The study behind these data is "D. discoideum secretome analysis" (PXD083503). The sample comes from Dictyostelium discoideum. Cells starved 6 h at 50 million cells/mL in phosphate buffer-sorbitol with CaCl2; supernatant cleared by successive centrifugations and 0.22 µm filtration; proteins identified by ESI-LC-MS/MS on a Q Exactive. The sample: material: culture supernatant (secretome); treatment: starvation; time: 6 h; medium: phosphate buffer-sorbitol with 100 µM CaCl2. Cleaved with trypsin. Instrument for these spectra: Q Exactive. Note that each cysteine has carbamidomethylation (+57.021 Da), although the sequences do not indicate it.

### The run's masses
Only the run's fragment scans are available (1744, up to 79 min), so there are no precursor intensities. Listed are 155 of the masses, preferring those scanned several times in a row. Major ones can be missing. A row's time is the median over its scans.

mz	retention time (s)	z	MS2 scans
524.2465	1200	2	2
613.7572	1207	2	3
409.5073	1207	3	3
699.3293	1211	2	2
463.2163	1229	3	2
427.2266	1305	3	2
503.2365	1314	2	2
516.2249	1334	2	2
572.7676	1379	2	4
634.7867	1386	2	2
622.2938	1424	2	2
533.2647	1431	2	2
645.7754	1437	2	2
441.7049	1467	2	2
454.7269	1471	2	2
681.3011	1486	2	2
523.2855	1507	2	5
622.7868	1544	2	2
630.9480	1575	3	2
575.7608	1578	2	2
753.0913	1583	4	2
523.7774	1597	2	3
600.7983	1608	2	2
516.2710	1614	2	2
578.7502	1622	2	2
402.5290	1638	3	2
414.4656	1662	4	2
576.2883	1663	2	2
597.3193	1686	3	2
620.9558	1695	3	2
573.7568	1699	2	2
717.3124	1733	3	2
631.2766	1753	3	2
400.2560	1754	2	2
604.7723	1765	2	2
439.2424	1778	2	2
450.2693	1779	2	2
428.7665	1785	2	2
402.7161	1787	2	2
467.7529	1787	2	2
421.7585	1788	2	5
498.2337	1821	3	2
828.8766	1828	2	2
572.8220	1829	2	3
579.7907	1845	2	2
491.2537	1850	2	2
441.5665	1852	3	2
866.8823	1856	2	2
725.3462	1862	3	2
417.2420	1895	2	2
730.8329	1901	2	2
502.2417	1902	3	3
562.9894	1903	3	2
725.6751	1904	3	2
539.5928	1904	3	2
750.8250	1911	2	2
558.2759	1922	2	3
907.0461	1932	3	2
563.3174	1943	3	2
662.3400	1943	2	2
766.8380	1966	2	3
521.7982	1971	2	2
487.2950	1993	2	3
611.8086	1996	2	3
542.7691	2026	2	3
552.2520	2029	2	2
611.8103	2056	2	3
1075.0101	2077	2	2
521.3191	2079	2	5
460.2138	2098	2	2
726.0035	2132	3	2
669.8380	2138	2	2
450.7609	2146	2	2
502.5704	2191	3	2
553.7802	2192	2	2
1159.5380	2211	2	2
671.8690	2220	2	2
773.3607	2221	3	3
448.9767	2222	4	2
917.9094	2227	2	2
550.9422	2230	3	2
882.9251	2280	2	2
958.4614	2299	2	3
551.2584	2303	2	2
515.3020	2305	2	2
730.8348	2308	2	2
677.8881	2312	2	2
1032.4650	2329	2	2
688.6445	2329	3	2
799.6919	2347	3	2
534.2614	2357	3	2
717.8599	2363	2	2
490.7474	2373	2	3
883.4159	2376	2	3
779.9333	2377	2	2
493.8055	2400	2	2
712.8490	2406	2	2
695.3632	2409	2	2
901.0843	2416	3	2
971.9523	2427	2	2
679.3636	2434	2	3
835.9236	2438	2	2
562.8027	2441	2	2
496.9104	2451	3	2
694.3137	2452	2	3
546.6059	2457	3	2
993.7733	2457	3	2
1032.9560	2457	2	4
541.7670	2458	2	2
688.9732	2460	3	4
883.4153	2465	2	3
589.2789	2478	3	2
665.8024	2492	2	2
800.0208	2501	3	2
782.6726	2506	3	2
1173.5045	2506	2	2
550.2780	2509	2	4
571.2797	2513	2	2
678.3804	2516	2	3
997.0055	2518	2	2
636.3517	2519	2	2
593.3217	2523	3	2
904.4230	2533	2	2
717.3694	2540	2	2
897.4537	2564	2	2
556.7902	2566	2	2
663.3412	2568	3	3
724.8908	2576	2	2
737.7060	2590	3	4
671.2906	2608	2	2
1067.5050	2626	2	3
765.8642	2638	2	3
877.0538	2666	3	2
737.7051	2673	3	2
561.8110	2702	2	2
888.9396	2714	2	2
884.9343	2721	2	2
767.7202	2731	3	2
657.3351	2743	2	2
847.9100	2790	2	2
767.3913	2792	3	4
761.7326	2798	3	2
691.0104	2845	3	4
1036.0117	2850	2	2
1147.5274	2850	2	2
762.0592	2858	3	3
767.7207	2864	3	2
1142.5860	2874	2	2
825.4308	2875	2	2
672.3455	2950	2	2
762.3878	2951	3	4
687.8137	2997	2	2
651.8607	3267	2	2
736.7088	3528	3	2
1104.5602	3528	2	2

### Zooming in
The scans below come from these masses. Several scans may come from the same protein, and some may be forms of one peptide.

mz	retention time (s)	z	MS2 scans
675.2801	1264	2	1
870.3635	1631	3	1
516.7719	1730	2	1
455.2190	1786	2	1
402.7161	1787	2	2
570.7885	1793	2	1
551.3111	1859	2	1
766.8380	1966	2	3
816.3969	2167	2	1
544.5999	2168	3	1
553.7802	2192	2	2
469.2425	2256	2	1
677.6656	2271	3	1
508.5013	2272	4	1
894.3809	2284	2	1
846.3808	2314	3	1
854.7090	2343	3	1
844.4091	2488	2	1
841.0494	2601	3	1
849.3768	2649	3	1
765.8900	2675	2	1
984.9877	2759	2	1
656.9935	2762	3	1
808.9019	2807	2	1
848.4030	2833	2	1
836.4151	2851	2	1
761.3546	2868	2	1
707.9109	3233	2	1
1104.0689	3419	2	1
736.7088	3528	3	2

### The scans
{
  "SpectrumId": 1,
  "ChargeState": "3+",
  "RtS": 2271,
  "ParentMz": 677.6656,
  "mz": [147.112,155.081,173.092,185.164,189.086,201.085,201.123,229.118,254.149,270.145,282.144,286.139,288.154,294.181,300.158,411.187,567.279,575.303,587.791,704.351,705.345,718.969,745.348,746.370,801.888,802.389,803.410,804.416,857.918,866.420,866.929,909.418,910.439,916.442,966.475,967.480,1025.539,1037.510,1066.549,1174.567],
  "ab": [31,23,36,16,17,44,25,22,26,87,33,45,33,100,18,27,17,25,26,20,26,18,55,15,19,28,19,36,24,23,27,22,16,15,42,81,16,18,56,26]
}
Peak annotations:
  147.112 y1
  294.181 y2
  567.279 y5
  909.418 y8
  1037.510 y9
  1174.567 y10
  587.791 y10^2+
  745.348 y12^2+
  801.888 y13^2+
  866.420 y14^2+
  201.085 b2
  300.158 b3
  857.918 y14-NH3^2+
  282.144 b3-H2O
  411.187 b4-H2O
  173.092 a2
  201.123 int(LS)
  229.118 int(VE)
  802.389 y13^2+ M+1
  866.929 y14^2+ M+1
Top candidate: EAVEIWEHKNDLSADFK, near certain, 99%

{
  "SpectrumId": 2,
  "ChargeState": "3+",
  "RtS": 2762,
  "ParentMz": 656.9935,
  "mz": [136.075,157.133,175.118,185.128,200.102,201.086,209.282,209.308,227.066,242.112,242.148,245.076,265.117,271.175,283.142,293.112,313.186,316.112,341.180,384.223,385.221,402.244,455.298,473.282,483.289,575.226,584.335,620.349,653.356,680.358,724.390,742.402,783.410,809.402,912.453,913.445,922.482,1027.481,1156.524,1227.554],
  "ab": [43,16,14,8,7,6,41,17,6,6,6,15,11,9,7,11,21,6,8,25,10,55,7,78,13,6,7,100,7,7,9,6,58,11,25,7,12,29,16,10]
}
Peak annotations:
  175.118 y1
  402.244 y4
  473.282 y5
  620.349 y6
  783.410 y7
  912.453 y8
  1027.481 y9
  1156.524 y10
  1227.554 y11
  185.128 b2
  313.186 b3
  384.223 b4
  483.289 b5
  584.335 b6
  742.402 b8
  271.175 y2-NH3
  385.221 y4-NH3
  653.356 b7-H2O
  724.390 b8-H2O
  157.133 a2
  455.298 a5
  200.102 int(QA)
  201.086 int(AE)
  227.066 int(ED-H2O)
  242.148 int(LQ)
  245.076 int(ED)
  265.117 int(EY-CO)
  293.112 int(EY)
  316.112 int(AED)
  136.075 immonium Y
Top candidate: ALQAVTSAAEDEYFAGGIR, near certain, 99%

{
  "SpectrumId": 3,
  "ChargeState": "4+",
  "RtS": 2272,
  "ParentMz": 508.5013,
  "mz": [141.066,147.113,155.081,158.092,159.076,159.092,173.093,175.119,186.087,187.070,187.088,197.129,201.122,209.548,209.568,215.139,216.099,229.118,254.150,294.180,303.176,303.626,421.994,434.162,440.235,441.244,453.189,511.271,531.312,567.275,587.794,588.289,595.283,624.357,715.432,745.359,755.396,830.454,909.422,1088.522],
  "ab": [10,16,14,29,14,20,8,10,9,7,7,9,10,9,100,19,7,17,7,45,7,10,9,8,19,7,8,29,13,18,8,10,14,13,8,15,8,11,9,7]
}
Same neutral mass as scan 1, at another charge and at about the same time. Shared peaks include scan 1's y1, y2, y5, y8, y10^2+ and y12^2+.
Peak annotations:
  147.113 y1
  294.180 y2
  567.275 y5
  909.422 y8
  587.794 y10^2+
  745.359 y12^2+
  173.093 a2
  453.189 int(WEH)
  159.092 immonium W
Top candidate: EAVEIWEHKNDLSADFK, very likely, 90%

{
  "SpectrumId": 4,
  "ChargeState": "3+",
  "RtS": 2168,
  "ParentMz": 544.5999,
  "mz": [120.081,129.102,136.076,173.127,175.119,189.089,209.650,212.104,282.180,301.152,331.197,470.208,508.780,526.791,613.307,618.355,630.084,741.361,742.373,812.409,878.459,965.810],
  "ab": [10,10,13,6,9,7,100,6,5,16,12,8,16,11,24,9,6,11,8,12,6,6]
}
Peak annotations:
  175.119 y1
  613.307 y4
  741.361 y5
  812.409 y6
  173.127 a2
  120.081 immonium F
  136.076 immonium Y
Top candidate: VTACTTSVAQFYQR, very likely, 90%

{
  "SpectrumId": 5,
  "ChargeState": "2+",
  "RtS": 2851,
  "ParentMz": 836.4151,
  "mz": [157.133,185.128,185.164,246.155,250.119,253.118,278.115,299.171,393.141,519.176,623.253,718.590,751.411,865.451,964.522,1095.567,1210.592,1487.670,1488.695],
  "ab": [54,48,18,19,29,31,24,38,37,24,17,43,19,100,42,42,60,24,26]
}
Peak annotations:
  246.155 y2
  751.411 y7
  865.451 y8
  964.522 y9
  1095.567 y10
  1210.592 y11
  185.128 b2
  299.171 b3
  157.133 a2
  250.119 int(NY-CO)
  278.115 int(NY)
  393.141 int(NYD)
Top candidate: AINYDMVNSFTAVAR, near certain, 99%

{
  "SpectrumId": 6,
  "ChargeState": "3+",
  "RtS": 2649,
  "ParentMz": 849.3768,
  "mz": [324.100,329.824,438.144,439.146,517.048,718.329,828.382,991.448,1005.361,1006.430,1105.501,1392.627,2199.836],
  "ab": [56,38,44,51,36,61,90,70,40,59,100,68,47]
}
Peak annotations:
  828.382 y7
  991.448 y8
  1105.501 y9
  1392.627 y12
  324.100 b2
  438.144 b3
Top candidate: YCNVDGGTSSISSINYSQTSFMK, very likely, 90%

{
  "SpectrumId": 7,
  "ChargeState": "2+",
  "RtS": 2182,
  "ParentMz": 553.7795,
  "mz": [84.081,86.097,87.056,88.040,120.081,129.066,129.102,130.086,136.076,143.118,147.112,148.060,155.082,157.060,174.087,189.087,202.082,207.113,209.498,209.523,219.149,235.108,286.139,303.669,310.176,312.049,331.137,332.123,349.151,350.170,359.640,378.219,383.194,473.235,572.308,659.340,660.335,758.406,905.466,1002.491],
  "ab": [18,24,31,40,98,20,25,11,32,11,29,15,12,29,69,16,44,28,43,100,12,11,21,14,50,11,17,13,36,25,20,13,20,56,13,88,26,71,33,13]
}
Peak annotations:
  147.112 y1
  310.176 y2
  473.235 y3
  572.308 y4
  659.340 y5
  758.406 y6
  202.082 b2
  349.151 b3
  129.102 y1-H2O
  130.086 y1-NH3
  331.137 b3-H2O
  332.123 b3-NH3
  87.056 a1
  174.087 a2
  207.113 int(SF-CO)
  235.108 int(SF)
  350.170 int(SVY)
  84.081 immonium K-NH3
  120.081 immonium F
  136.076 immonium Y
Top candidate: NSFVSVYYK, near certain, 99%

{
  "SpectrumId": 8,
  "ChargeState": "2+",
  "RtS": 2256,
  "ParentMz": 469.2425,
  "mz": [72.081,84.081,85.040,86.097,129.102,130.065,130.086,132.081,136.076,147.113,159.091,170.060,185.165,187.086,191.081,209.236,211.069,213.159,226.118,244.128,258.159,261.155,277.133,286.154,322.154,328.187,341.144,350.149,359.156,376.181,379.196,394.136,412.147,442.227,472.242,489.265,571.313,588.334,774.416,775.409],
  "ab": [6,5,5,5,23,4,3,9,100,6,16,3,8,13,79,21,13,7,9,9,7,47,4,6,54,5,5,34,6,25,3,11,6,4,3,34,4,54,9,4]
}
Peak annotations:
  147.113 y1
  261.155 y2
  376.181 y3
  489.265 y4
  588.334 y5
  774.416 y6
  350.149 b2
  129.102 y1-H2O
  130.086 y1-NH3
  244.128 y2-NH3
  359.156 y3-NH3
  472.242 y4-NH3
  571.313 y5-NH3
  379.196 y6-NH3^2+
  322.154 a2
  185.165 int(VL-CO)
  213.159 int(VL)
  258.159 int(WV-CO)
  286.154 int(WV)
  328.187 int(VLD)
  442.227 int(VLDN)
  72.081 immonium V
  84.081 immonium K-NH3
  86.097 immonium L/I
  136.076 immonium Y
  159.091 immonium W
Top candidate: YWVLDNK, near certain, 99%

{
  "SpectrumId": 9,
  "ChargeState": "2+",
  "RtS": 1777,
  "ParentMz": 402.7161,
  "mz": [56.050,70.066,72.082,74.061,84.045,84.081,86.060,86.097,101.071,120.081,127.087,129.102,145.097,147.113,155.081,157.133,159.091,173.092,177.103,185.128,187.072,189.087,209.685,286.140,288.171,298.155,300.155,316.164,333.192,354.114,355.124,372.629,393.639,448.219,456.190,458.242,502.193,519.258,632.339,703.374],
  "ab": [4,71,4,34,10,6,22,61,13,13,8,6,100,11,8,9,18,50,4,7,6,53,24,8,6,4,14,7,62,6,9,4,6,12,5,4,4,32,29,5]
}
Peak annotations:
  147.113 y1
  333.192 y2
  448.219 y3
  519.258 y4
  632.339 y5
  703.374 y6
  173.092 b2
  129.102 y1-H2O
  316.164 y2-NH3
  155.081 b2-H2O
  74.061 a1
  145.097 a2
  157.133 int(AI-CO)
  185.128 int(AI)
  187.072 int(AD)
  300.155 int(IAD)
  84.081 immonium K-NH3
  86.097 immonium L/I
  159.091 immonium W
Top candidate: TAIADWK, near certain, 99%

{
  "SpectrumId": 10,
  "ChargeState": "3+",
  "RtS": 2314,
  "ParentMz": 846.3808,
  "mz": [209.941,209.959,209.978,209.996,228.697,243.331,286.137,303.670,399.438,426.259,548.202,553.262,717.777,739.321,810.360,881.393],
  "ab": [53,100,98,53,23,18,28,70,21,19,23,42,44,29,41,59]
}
Peak annotations:
  553.262 y4
  739.321 y6
  810.360 y7
  881.393 y8
Top candidate: NAM[+15.9949]SQQIGLYEGYNAAAGEDYQK, toss-up, 60%

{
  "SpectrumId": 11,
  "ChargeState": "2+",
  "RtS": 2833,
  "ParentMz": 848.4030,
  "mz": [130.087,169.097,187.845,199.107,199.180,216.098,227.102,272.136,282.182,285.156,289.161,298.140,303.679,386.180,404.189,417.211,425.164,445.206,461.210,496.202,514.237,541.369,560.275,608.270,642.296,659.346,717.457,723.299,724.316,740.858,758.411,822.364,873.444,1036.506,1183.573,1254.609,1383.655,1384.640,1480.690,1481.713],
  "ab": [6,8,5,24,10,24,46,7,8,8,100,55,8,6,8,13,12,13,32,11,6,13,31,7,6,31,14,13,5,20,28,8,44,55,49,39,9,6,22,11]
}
Peak annotations: none
Top candidate: unknown

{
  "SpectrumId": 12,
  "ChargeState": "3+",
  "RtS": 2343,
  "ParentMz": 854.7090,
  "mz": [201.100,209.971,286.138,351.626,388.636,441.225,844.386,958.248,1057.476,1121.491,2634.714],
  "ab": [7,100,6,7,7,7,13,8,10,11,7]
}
Peak annotations:
  441.225 y3
  844.386 y7
  1121.491 y9
Top candidate: YCNVDGGTSSISSINYSQTSFM[+15.9949]K, toss-up, 60%

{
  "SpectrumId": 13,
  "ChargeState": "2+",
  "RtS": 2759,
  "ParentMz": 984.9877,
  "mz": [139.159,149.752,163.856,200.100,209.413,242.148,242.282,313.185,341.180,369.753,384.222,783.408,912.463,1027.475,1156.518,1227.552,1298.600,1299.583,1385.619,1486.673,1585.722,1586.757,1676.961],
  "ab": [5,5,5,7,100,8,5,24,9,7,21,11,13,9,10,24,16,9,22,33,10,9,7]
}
The same neutral mass as scan 2, at another charge and at about the same time. The peaks in common include that scan's b3, b4, y7, y9, y10 and y11.
Peak annotations:
  783.408 y7
  1027.475 y9
  1156.518 y10
  1227.552 y11
  1298.600 y12
  1385.619 y13
  1486.673 y14
  1585.722 y15
  313.185 b3
  384.222 b4
  200.100 int(QA)
  242.148 int(LQ)
Top candidate: ALQAVTSAAEDEYFAGGIR, near certain, 99%

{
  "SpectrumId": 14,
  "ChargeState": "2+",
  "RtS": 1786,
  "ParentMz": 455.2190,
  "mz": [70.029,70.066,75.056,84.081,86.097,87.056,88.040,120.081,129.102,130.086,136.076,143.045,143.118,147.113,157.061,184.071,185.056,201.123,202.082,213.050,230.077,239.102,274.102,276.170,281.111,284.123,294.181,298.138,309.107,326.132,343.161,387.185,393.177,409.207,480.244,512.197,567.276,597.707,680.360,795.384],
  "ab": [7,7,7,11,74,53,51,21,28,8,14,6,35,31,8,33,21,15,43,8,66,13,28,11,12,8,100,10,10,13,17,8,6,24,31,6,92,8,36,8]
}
Relative to scan 1, the neutral mass is about 1121.55 Da lighter. The peaks in common include scan 1's y1, y2 and y5.
Peak annotations:
  147.113 y1
  294.181 y2
  409.207 y3
  480.244 y4
  567.276 y5
  680.360 y6
  795.384 y7
  230.077 b2
  343.161 b3
  129.102 y1-H2O
  130.086 y1-NH3
  276.170 y2-H2O
  213.050 b2-NH3
  326.132 b3-NH3
  87.056 a1
  202.082 a2
  201.123 int(LS)
  274.102 int(SAD)
  387.185 int(DLSA)
  84.081 immonium K-NH3
  86.097 immonium L/I
  88.040 immonium D
  120.081 immonium F
Top candidate: NDLSADFK, near certain, 99%

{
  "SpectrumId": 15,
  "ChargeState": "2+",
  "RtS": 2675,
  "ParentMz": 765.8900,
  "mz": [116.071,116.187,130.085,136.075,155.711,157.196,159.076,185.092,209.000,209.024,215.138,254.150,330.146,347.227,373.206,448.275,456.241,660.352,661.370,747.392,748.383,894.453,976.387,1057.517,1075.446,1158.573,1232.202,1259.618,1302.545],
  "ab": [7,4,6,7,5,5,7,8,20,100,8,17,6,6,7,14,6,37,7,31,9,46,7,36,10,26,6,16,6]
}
Peak annotations:
  347.227 y3
  448.275 y4
  660.352 y6
  747.392 y7
  894.453 y8
  1057.517 y9
  1158.573 y10
  1259.618 y11
  159.076 b2
  373.206 b4
  130.085 y1-NH3
  254.150 b3-H2O
  456.241 b5-H2O
  185.092 int(SP)
  215.138 int(IT)
  136.075 immonium Y
Top candidate: ASITTYFSPDTSLK, near certain, 99%

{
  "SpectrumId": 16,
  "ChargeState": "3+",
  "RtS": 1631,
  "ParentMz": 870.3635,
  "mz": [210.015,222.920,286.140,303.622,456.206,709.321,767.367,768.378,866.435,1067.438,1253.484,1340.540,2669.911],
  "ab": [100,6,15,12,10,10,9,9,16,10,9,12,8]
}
Peak annotations:
  709.321 y6
  1067.438 y9
  1253.484 y11
  1340.540 y12
  767.367 b7
  866.435 b8
Top candidate: SDVTQHVVCNESGEDENCSDSIK, very likely, 90%

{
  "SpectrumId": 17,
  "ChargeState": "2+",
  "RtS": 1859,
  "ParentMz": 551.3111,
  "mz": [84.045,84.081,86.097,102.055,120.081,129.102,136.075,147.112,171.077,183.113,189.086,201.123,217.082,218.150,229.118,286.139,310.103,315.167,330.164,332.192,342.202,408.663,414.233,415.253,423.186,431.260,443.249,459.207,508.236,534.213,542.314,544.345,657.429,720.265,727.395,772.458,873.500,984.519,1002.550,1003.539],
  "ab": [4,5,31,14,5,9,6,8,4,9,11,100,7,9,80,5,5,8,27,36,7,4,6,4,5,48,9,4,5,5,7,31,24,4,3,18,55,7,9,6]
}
Peak annotations:
  147.112 y1
  218.150 y2
  332.192 y3
  431.260 y4
  544.345 y5
  657.429 y6
  772.458 y7
  873.500 y8
  1002.550 y9
  229.118 b2
  330.164 b3
  129.102 y1-H2O
  315.167 y3-NH3
  414.233 y4-NH3
  201.123 a2
  189.086 int(TD-CO)
  217.082 int(TD)
  342.202 int(DLI)
  443.249 int(TDLI)
  459.207 int(ETDL)
  84.045 immonium E-H2O
  84.081 immonium K-NH3
  86.097 immonium L/I
  102.055 immonium E
Top candidate: VETDLIVNAK, near certain, 99%

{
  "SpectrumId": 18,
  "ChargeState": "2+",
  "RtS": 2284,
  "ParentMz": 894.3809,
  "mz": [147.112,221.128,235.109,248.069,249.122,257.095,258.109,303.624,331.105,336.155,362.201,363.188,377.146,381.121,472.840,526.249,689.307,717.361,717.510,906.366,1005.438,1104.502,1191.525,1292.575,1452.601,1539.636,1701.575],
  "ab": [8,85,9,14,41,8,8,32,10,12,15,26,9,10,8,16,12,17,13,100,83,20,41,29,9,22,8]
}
Peak annotations:
  147.112 y1
  363.188 y3
  526.249 y4
  689.307 y5
  906.366 y7
  1005.438 y8
  1104.502 y9
  1191.525 y10
  1292.575 y11
  1452.601 y12
  1539.636 y13
  249.122 b2
  336.155 b3
  221.128 a2
  248.069 int(SC)
  381.121 int(GCY)
Top candidate: TFSCTSVVGCYYTDK, near certain, 99%

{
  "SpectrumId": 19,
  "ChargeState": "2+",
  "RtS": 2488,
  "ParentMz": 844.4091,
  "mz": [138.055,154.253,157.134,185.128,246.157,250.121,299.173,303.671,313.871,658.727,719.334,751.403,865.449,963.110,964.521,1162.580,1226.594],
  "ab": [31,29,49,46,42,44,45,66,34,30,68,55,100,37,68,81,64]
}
Relative to scan 5, this peptide measures about 15.99 Da heavier. Shared peaks include scan 5's b2, b3, y2, y7, y8 and y9. Shifted by that mass: that scan's y11 to 1226.594.
Peak annotations:
  246.157 y2
  751.403 y7
  865.449 y8
  964.521 y9
  1226.594 y11
  185.128 b2
  299.173 b3
  1162.580 y11-CH4SO
  157.134 a2
Top candidate: AINYDM[+15.9949]VNSFTAVAR, near certain, 99%

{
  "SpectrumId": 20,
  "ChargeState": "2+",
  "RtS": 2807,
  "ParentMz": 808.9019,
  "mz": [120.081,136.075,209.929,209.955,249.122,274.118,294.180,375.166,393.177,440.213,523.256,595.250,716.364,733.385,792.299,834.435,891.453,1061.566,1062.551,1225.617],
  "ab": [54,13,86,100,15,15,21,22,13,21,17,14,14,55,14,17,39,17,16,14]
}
Peak annotations:
  294.180 y2
  523.256 y4
  733.385 y6
  834.435 y7
  891.453 y8
  1061.566 y10
  393.177 b4
  716.364 y6-NH3
  274.118 b3-H2O
  375.166 b4-H2O
  595.250 b6-H2O
  249.122 int(FT)
  440.213 int(PIND)
  120.081 immonium F
  136.075 immonium Y
Top candidate: GSFTYGIGTPINDFK, near certain, 99%

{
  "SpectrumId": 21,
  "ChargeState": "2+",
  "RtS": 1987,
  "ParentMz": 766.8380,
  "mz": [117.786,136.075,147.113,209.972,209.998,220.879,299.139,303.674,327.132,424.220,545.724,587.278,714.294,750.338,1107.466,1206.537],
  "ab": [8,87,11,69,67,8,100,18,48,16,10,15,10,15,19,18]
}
Peak annotations:
  147.113 y1
  424.220 y3
  587.278 y4
  750.338 y5
  1107.466 y8
  1206.537 y9
  327.132 b2
  545.724 y8-NH3^2+
  299.139 a2
  136.075 immonium Y
Top candidate: YYVNDQYYNYK, near certain, 99%

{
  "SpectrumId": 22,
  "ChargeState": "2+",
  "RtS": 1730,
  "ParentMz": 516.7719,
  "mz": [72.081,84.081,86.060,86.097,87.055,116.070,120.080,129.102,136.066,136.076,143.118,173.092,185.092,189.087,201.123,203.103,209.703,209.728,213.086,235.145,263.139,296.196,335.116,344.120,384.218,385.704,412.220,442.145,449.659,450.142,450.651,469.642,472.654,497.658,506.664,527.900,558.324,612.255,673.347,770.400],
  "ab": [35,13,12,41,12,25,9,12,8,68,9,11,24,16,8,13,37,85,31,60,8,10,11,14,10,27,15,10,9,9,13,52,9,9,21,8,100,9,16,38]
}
Peak annotations:
  558.324 y5
  673.347 y6
  770.400 y7
  385.704 y7^2+
  263.139 b2
  129.102 y1-H2O
  235.145 a2
  185.092 int(PS)
  213.086 int(PD)
  72.081 immonium V
  84.081 immonium K-NH3
  86.097 immonium L/I
  87.055 immonium N
  136.076 immonium Y
Top candidate: VYPDPSNIK, toss-up, 60%

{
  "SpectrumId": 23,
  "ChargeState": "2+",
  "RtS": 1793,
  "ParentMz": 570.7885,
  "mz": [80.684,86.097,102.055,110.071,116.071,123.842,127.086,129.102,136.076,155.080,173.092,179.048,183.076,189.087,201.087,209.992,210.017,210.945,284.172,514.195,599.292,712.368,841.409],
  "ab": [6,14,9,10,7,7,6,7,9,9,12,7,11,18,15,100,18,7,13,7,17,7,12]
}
Peak annotations:
  284.172 y2
  599.292 y4
  712.368 y5
  841.409 y6
  201.087 b2
  129.102 y1-H2O
  183.076 b2-H2O
  102.055 a1
  173.092 a2
  86.097 immonium L/I
  110.071 immonium H
Top candidate: EAVEIWEHK, near certain, 99%

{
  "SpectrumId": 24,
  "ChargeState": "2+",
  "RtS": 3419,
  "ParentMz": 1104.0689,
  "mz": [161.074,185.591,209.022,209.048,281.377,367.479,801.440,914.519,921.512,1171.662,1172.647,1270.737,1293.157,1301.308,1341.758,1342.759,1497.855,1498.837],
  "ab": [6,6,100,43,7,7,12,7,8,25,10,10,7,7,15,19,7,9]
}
Peak annotations:
  801.440 y8
  914.519 y9
  1171.662 y12
  1270.737 y13
  1341.758 y14
  1497.855 y16
  1342.759 y14 M+1
Top candidate: SSNYNGSGVAVGSIIGDLIQGAK, very likely, 90%

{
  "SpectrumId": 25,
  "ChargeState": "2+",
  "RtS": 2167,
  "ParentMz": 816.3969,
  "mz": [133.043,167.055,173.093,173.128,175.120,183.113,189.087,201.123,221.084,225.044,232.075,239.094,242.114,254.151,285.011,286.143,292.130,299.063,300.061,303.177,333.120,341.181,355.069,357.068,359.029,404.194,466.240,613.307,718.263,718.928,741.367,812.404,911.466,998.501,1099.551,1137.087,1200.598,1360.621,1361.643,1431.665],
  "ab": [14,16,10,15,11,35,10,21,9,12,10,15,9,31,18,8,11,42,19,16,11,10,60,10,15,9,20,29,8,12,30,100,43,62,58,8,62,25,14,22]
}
Same neutral mass as scan 4, in a different charge state and at about the same time. Recurring here: that scan's y1, y4, y5 and y6.
Peak annotations:
  175.120 y1
  303.177 y2
  466.240 y3
  613.307 y4
  741.367 y5
  812.404 y6
  911.466 y7
  998.501 y8
  1099.551 y9
  1200.598 y10
  1360.621 y11
  1431.665 y12
  201.123 b2
  183.113 b2-H2O
  254.151 b3-H2O
  173.128 a2
  173.093 int(TA)
  189.087 int(TS)
  232.075 int(AC)
  292.130 int(YQ)
  333.120 int(TAC)
  133.043 immonium C(cam)
Top candidate: VTACTTSVAQFYQR, near certain, 99%

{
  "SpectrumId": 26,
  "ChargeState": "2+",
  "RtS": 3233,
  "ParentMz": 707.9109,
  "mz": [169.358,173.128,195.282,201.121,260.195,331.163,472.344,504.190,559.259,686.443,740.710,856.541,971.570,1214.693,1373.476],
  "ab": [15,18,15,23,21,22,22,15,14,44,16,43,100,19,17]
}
Peak annotations:
  260.195 y2
  472.344 y4
  686.443 y6
  856.541 y8
  971.570 y9
  1214.693 y12
  201.121 b2
  559.259 b6
  173.128 a2
Top candidate: LSSGVDGIVDVILK, very likely, 90%

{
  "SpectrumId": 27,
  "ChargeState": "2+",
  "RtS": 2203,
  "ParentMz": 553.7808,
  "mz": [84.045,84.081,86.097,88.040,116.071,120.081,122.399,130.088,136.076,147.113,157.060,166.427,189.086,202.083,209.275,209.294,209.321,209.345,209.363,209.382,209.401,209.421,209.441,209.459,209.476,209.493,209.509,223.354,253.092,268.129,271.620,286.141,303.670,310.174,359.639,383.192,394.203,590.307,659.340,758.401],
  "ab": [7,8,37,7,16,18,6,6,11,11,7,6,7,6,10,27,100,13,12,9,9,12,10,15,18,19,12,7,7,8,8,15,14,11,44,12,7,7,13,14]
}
Same precursor as scan 7 and at about the same time. Shared peaks include that scan's b2, y1, y2, y5 and y6.
Peak annotations:
  147.113 y1
  310.174 y2
  659.340 y5
  758.401 y6
  202.083 b2
  130.088 y1-NH3
  84.081 immonium K-NH3
  120.081 immonium F
  136.076 immonium Y
Top candidate: NSFVSVYYK, near certain, 99%

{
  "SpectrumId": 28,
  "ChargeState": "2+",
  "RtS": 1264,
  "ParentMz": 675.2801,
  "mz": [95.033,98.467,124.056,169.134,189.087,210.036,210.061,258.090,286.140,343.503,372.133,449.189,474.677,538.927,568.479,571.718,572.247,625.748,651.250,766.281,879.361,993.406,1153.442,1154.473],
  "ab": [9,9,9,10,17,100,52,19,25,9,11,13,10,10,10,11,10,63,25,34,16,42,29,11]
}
Peak annotations:
  449.189 y3
  651.250 y5
  766.281 y6
  879.361 y7
  993.406 y8
  1153.442 y9
  625.748 y10^2+
  169.134 a2
  258.090 int(PC)
  372.133 int(PCN)
Top candidate: VPCNIDSDCNR, near certain, 99%

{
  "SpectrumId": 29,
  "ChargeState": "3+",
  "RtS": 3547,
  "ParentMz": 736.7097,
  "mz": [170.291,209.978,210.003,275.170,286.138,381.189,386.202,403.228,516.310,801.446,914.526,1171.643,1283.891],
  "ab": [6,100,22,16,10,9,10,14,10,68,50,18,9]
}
Peak annotations:
  275.170 y3
  403.228 y4
  516.310 y5
  801.446 y8
  914.526 y9
  386.202 y4-NH3
  286.138 int(IGD)
Top candidate: SSNYN[+0.9840]GSGVAVGSIIGDLIQGAK, toss-up, 50%; alternatively SSN[+0.9840]YNGSGVAVGSIIGDLIQGAK, long shot, 10%

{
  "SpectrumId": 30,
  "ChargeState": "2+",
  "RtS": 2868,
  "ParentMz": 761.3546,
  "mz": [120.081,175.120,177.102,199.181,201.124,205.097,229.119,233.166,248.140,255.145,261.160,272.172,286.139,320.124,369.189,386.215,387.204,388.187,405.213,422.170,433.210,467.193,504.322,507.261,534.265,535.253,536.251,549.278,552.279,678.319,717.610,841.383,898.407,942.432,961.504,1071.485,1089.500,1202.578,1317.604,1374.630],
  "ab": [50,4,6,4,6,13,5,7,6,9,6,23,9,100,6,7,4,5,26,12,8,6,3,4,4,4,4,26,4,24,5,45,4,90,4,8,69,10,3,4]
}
Peak annotations:
  175.120 y1
  272.172 y2
  386.215 y3
  549.278 y4
  678.319 y5
  841.383 y6
  942.432 y7
  1089.500 y8
  1202.578 y9
  1317.604 y10
  1374.630 y11
  205.097 b2
  320.124 b3
  433.210 b4
  255.145 y2-NH3
  369.189 y3-NH3
  1071.485 y8-H2O
  536.251 y8-H2O^2+
  177.102 a2
  405.213 a4
  201.124 int(DL-CO)
  229.119 int(DL)
  233.166 int(LF-CO)
  261.160 int(LF)
  286.139 int(GDL)
  120.081 immonium F
Top candidate: FGDLFTYEYNPR, near certain, 99%

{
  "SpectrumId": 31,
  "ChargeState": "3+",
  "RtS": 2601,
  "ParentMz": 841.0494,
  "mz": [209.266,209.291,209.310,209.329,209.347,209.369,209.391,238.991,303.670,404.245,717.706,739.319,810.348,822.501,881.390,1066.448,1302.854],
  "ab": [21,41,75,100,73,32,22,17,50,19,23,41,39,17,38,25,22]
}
Peak annotations:
  739.319 y6
  810.348 y7
  881.390 y8
Top candidate: NAMSQQIGLYEGYNAAAGEDYQK, toss-up, 60%

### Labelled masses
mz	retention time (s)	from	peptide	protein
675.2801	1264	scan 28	VPCNIDSDCNR	pdiA
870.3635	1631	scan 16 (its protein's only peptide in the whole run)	SDVTQHVVCNESGEDENCSDSIK	Fungal lipase-type domain-containing protein (Q54EQ6) (rests on one peptide)
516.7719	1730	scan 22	VYPDPSNIK (uncertain)	Beta-lactamase-related domain-containing protein (Q8T2U3), if the peptide is right
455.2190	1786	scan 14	NDLSADFK	p17
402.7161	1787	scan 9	TAIADWK	p17
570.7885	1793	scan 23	EAVEIWEHK	p17
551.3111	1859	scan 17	VETDLIVNAK	Mitochondrial cardiolipin hydrolase (Q55CF8)
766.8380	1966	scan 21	YYVNDQYYNYK	Peptidase S28 family protein (Q54GI7)
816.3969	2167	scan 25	VTACTTSVAQFYQR	Beta-lactamase-related domain-containing protein (Q8T2U3)
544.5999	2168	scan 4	VTACTTSVAQFYQR	Beta-lactamase-related domain-containing protein (Q8T2U3)
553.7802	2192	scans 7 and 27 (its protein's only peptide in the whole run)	NSFVSVYYK	Uncharacterized protein (Q86KU5) (rests on one peptide)
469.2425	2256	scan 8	YWVLDNK	Mitochondrial cardiolipin hydrolase (Q55CF8)
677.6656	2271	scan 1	EAVEIWEHKNDLSADFK	p17
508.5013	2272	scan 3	EAVEIWEHKNDLSADFK	p17
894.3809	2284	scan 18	TFSCTSVVGCYYTDK	pdiA
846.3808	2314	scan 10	NAM[+15.9949]SQQIGLYEGYNAAAGEDYQK (uncertain)	plbE, if the peptide is right
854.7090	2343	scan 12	YCNVDGGTSSISSINYSQTSFM[+15.9949]K (uncertain)	Mitochondrial cardiolipin hydrolase (Q55CF8), if the peptide is right
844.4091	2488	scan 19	AINYDM[+15.9949]VNSFTAVAR	plbE
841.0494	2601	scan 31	NAMSQQIGLYEGYNAAAGEDYQK (uncertain)	plbE, if the peptide is right
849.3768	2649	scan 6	YCNVDGGTSSISSINYSQTSFMK	Mitochondrial cardiolipin hydrolase (Q55CF8)
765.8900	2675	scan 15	ASITTYFSPDTSLK	Mitochondrial cardiolipin hydrolase (Q55CF8)
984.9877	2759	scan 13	ALQAVTSAAEDEYFAGGIR	Peptidase S28 family protein (Q54GI7)
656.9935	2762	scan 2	ALQAVTSAAEDEYFAGGIR	Peptidase S28 family protein (Q54GI7)
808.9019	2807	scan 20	GSFTYGIGTPINDFK	Beta-lactamase-related domain-containing protein (Q8T2U3)
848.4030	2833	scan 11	no label	-
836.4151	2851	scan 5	AINYDMVNSFTAVAR	plbE
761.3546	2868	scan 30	FGDLFTYEYNPR	plbE
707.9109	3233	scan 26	LSSGVDGIVDVILK	p17
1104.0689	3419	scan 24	SSNYNGSGVAVGSIIGDLIQGAK	p17
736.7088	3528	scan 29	SSNYN[+0.9840]GSGVAVGSIIGDLIQGAK (only a guess)	p17, if the peptide is right

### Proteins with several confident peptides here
- Scans 1, 3, 9, 14, 23, 24 and 26: 6 peptides of Secreted protein A (p17, O77257). These scans cover residues 114-174 of its 174 residues. Scan 29 may belong here too.
- Scans 2, 13 and 21: 2 peptides of Peptidase S28 family protein (DDB_G0290139, Q54GI7). These scans cover residues 63-73 and 218-236 of its 476 residues.
- Scans 4, 20 and 25: 2 peptides of Beta-lactamase-related domain-containing protein (DDB_G0275107, Q8T2U3). These scans cover residues 83-97 and 115-128 of its 451 residues. Scan 22 may belong here too.
- Scans 5, 19 and 30: 2 peptides of Phospholipase B-like protein E (plbE, Q54ZI6). These scans cover residues 418-429 and 502-516 of its 554 residues. Scans 10 and 31 may belong here too.
- Scans 6, 8, 15 and 17: 4 peptides of Mitochondrial cardiolipin hydrolase (DDB_G0270070, Q55CF8). These scans cover residues 40-63, 162-184 and 354-360 of its 427 residues. Scan 12 may belong here too.
- Scans 18 and 28: 2 peptides of Cyclic nucleotide phosphodiesterase inhibitor (pdiA, P22549). These scans cover residues 38-52 and 187-197 of its 237 residues.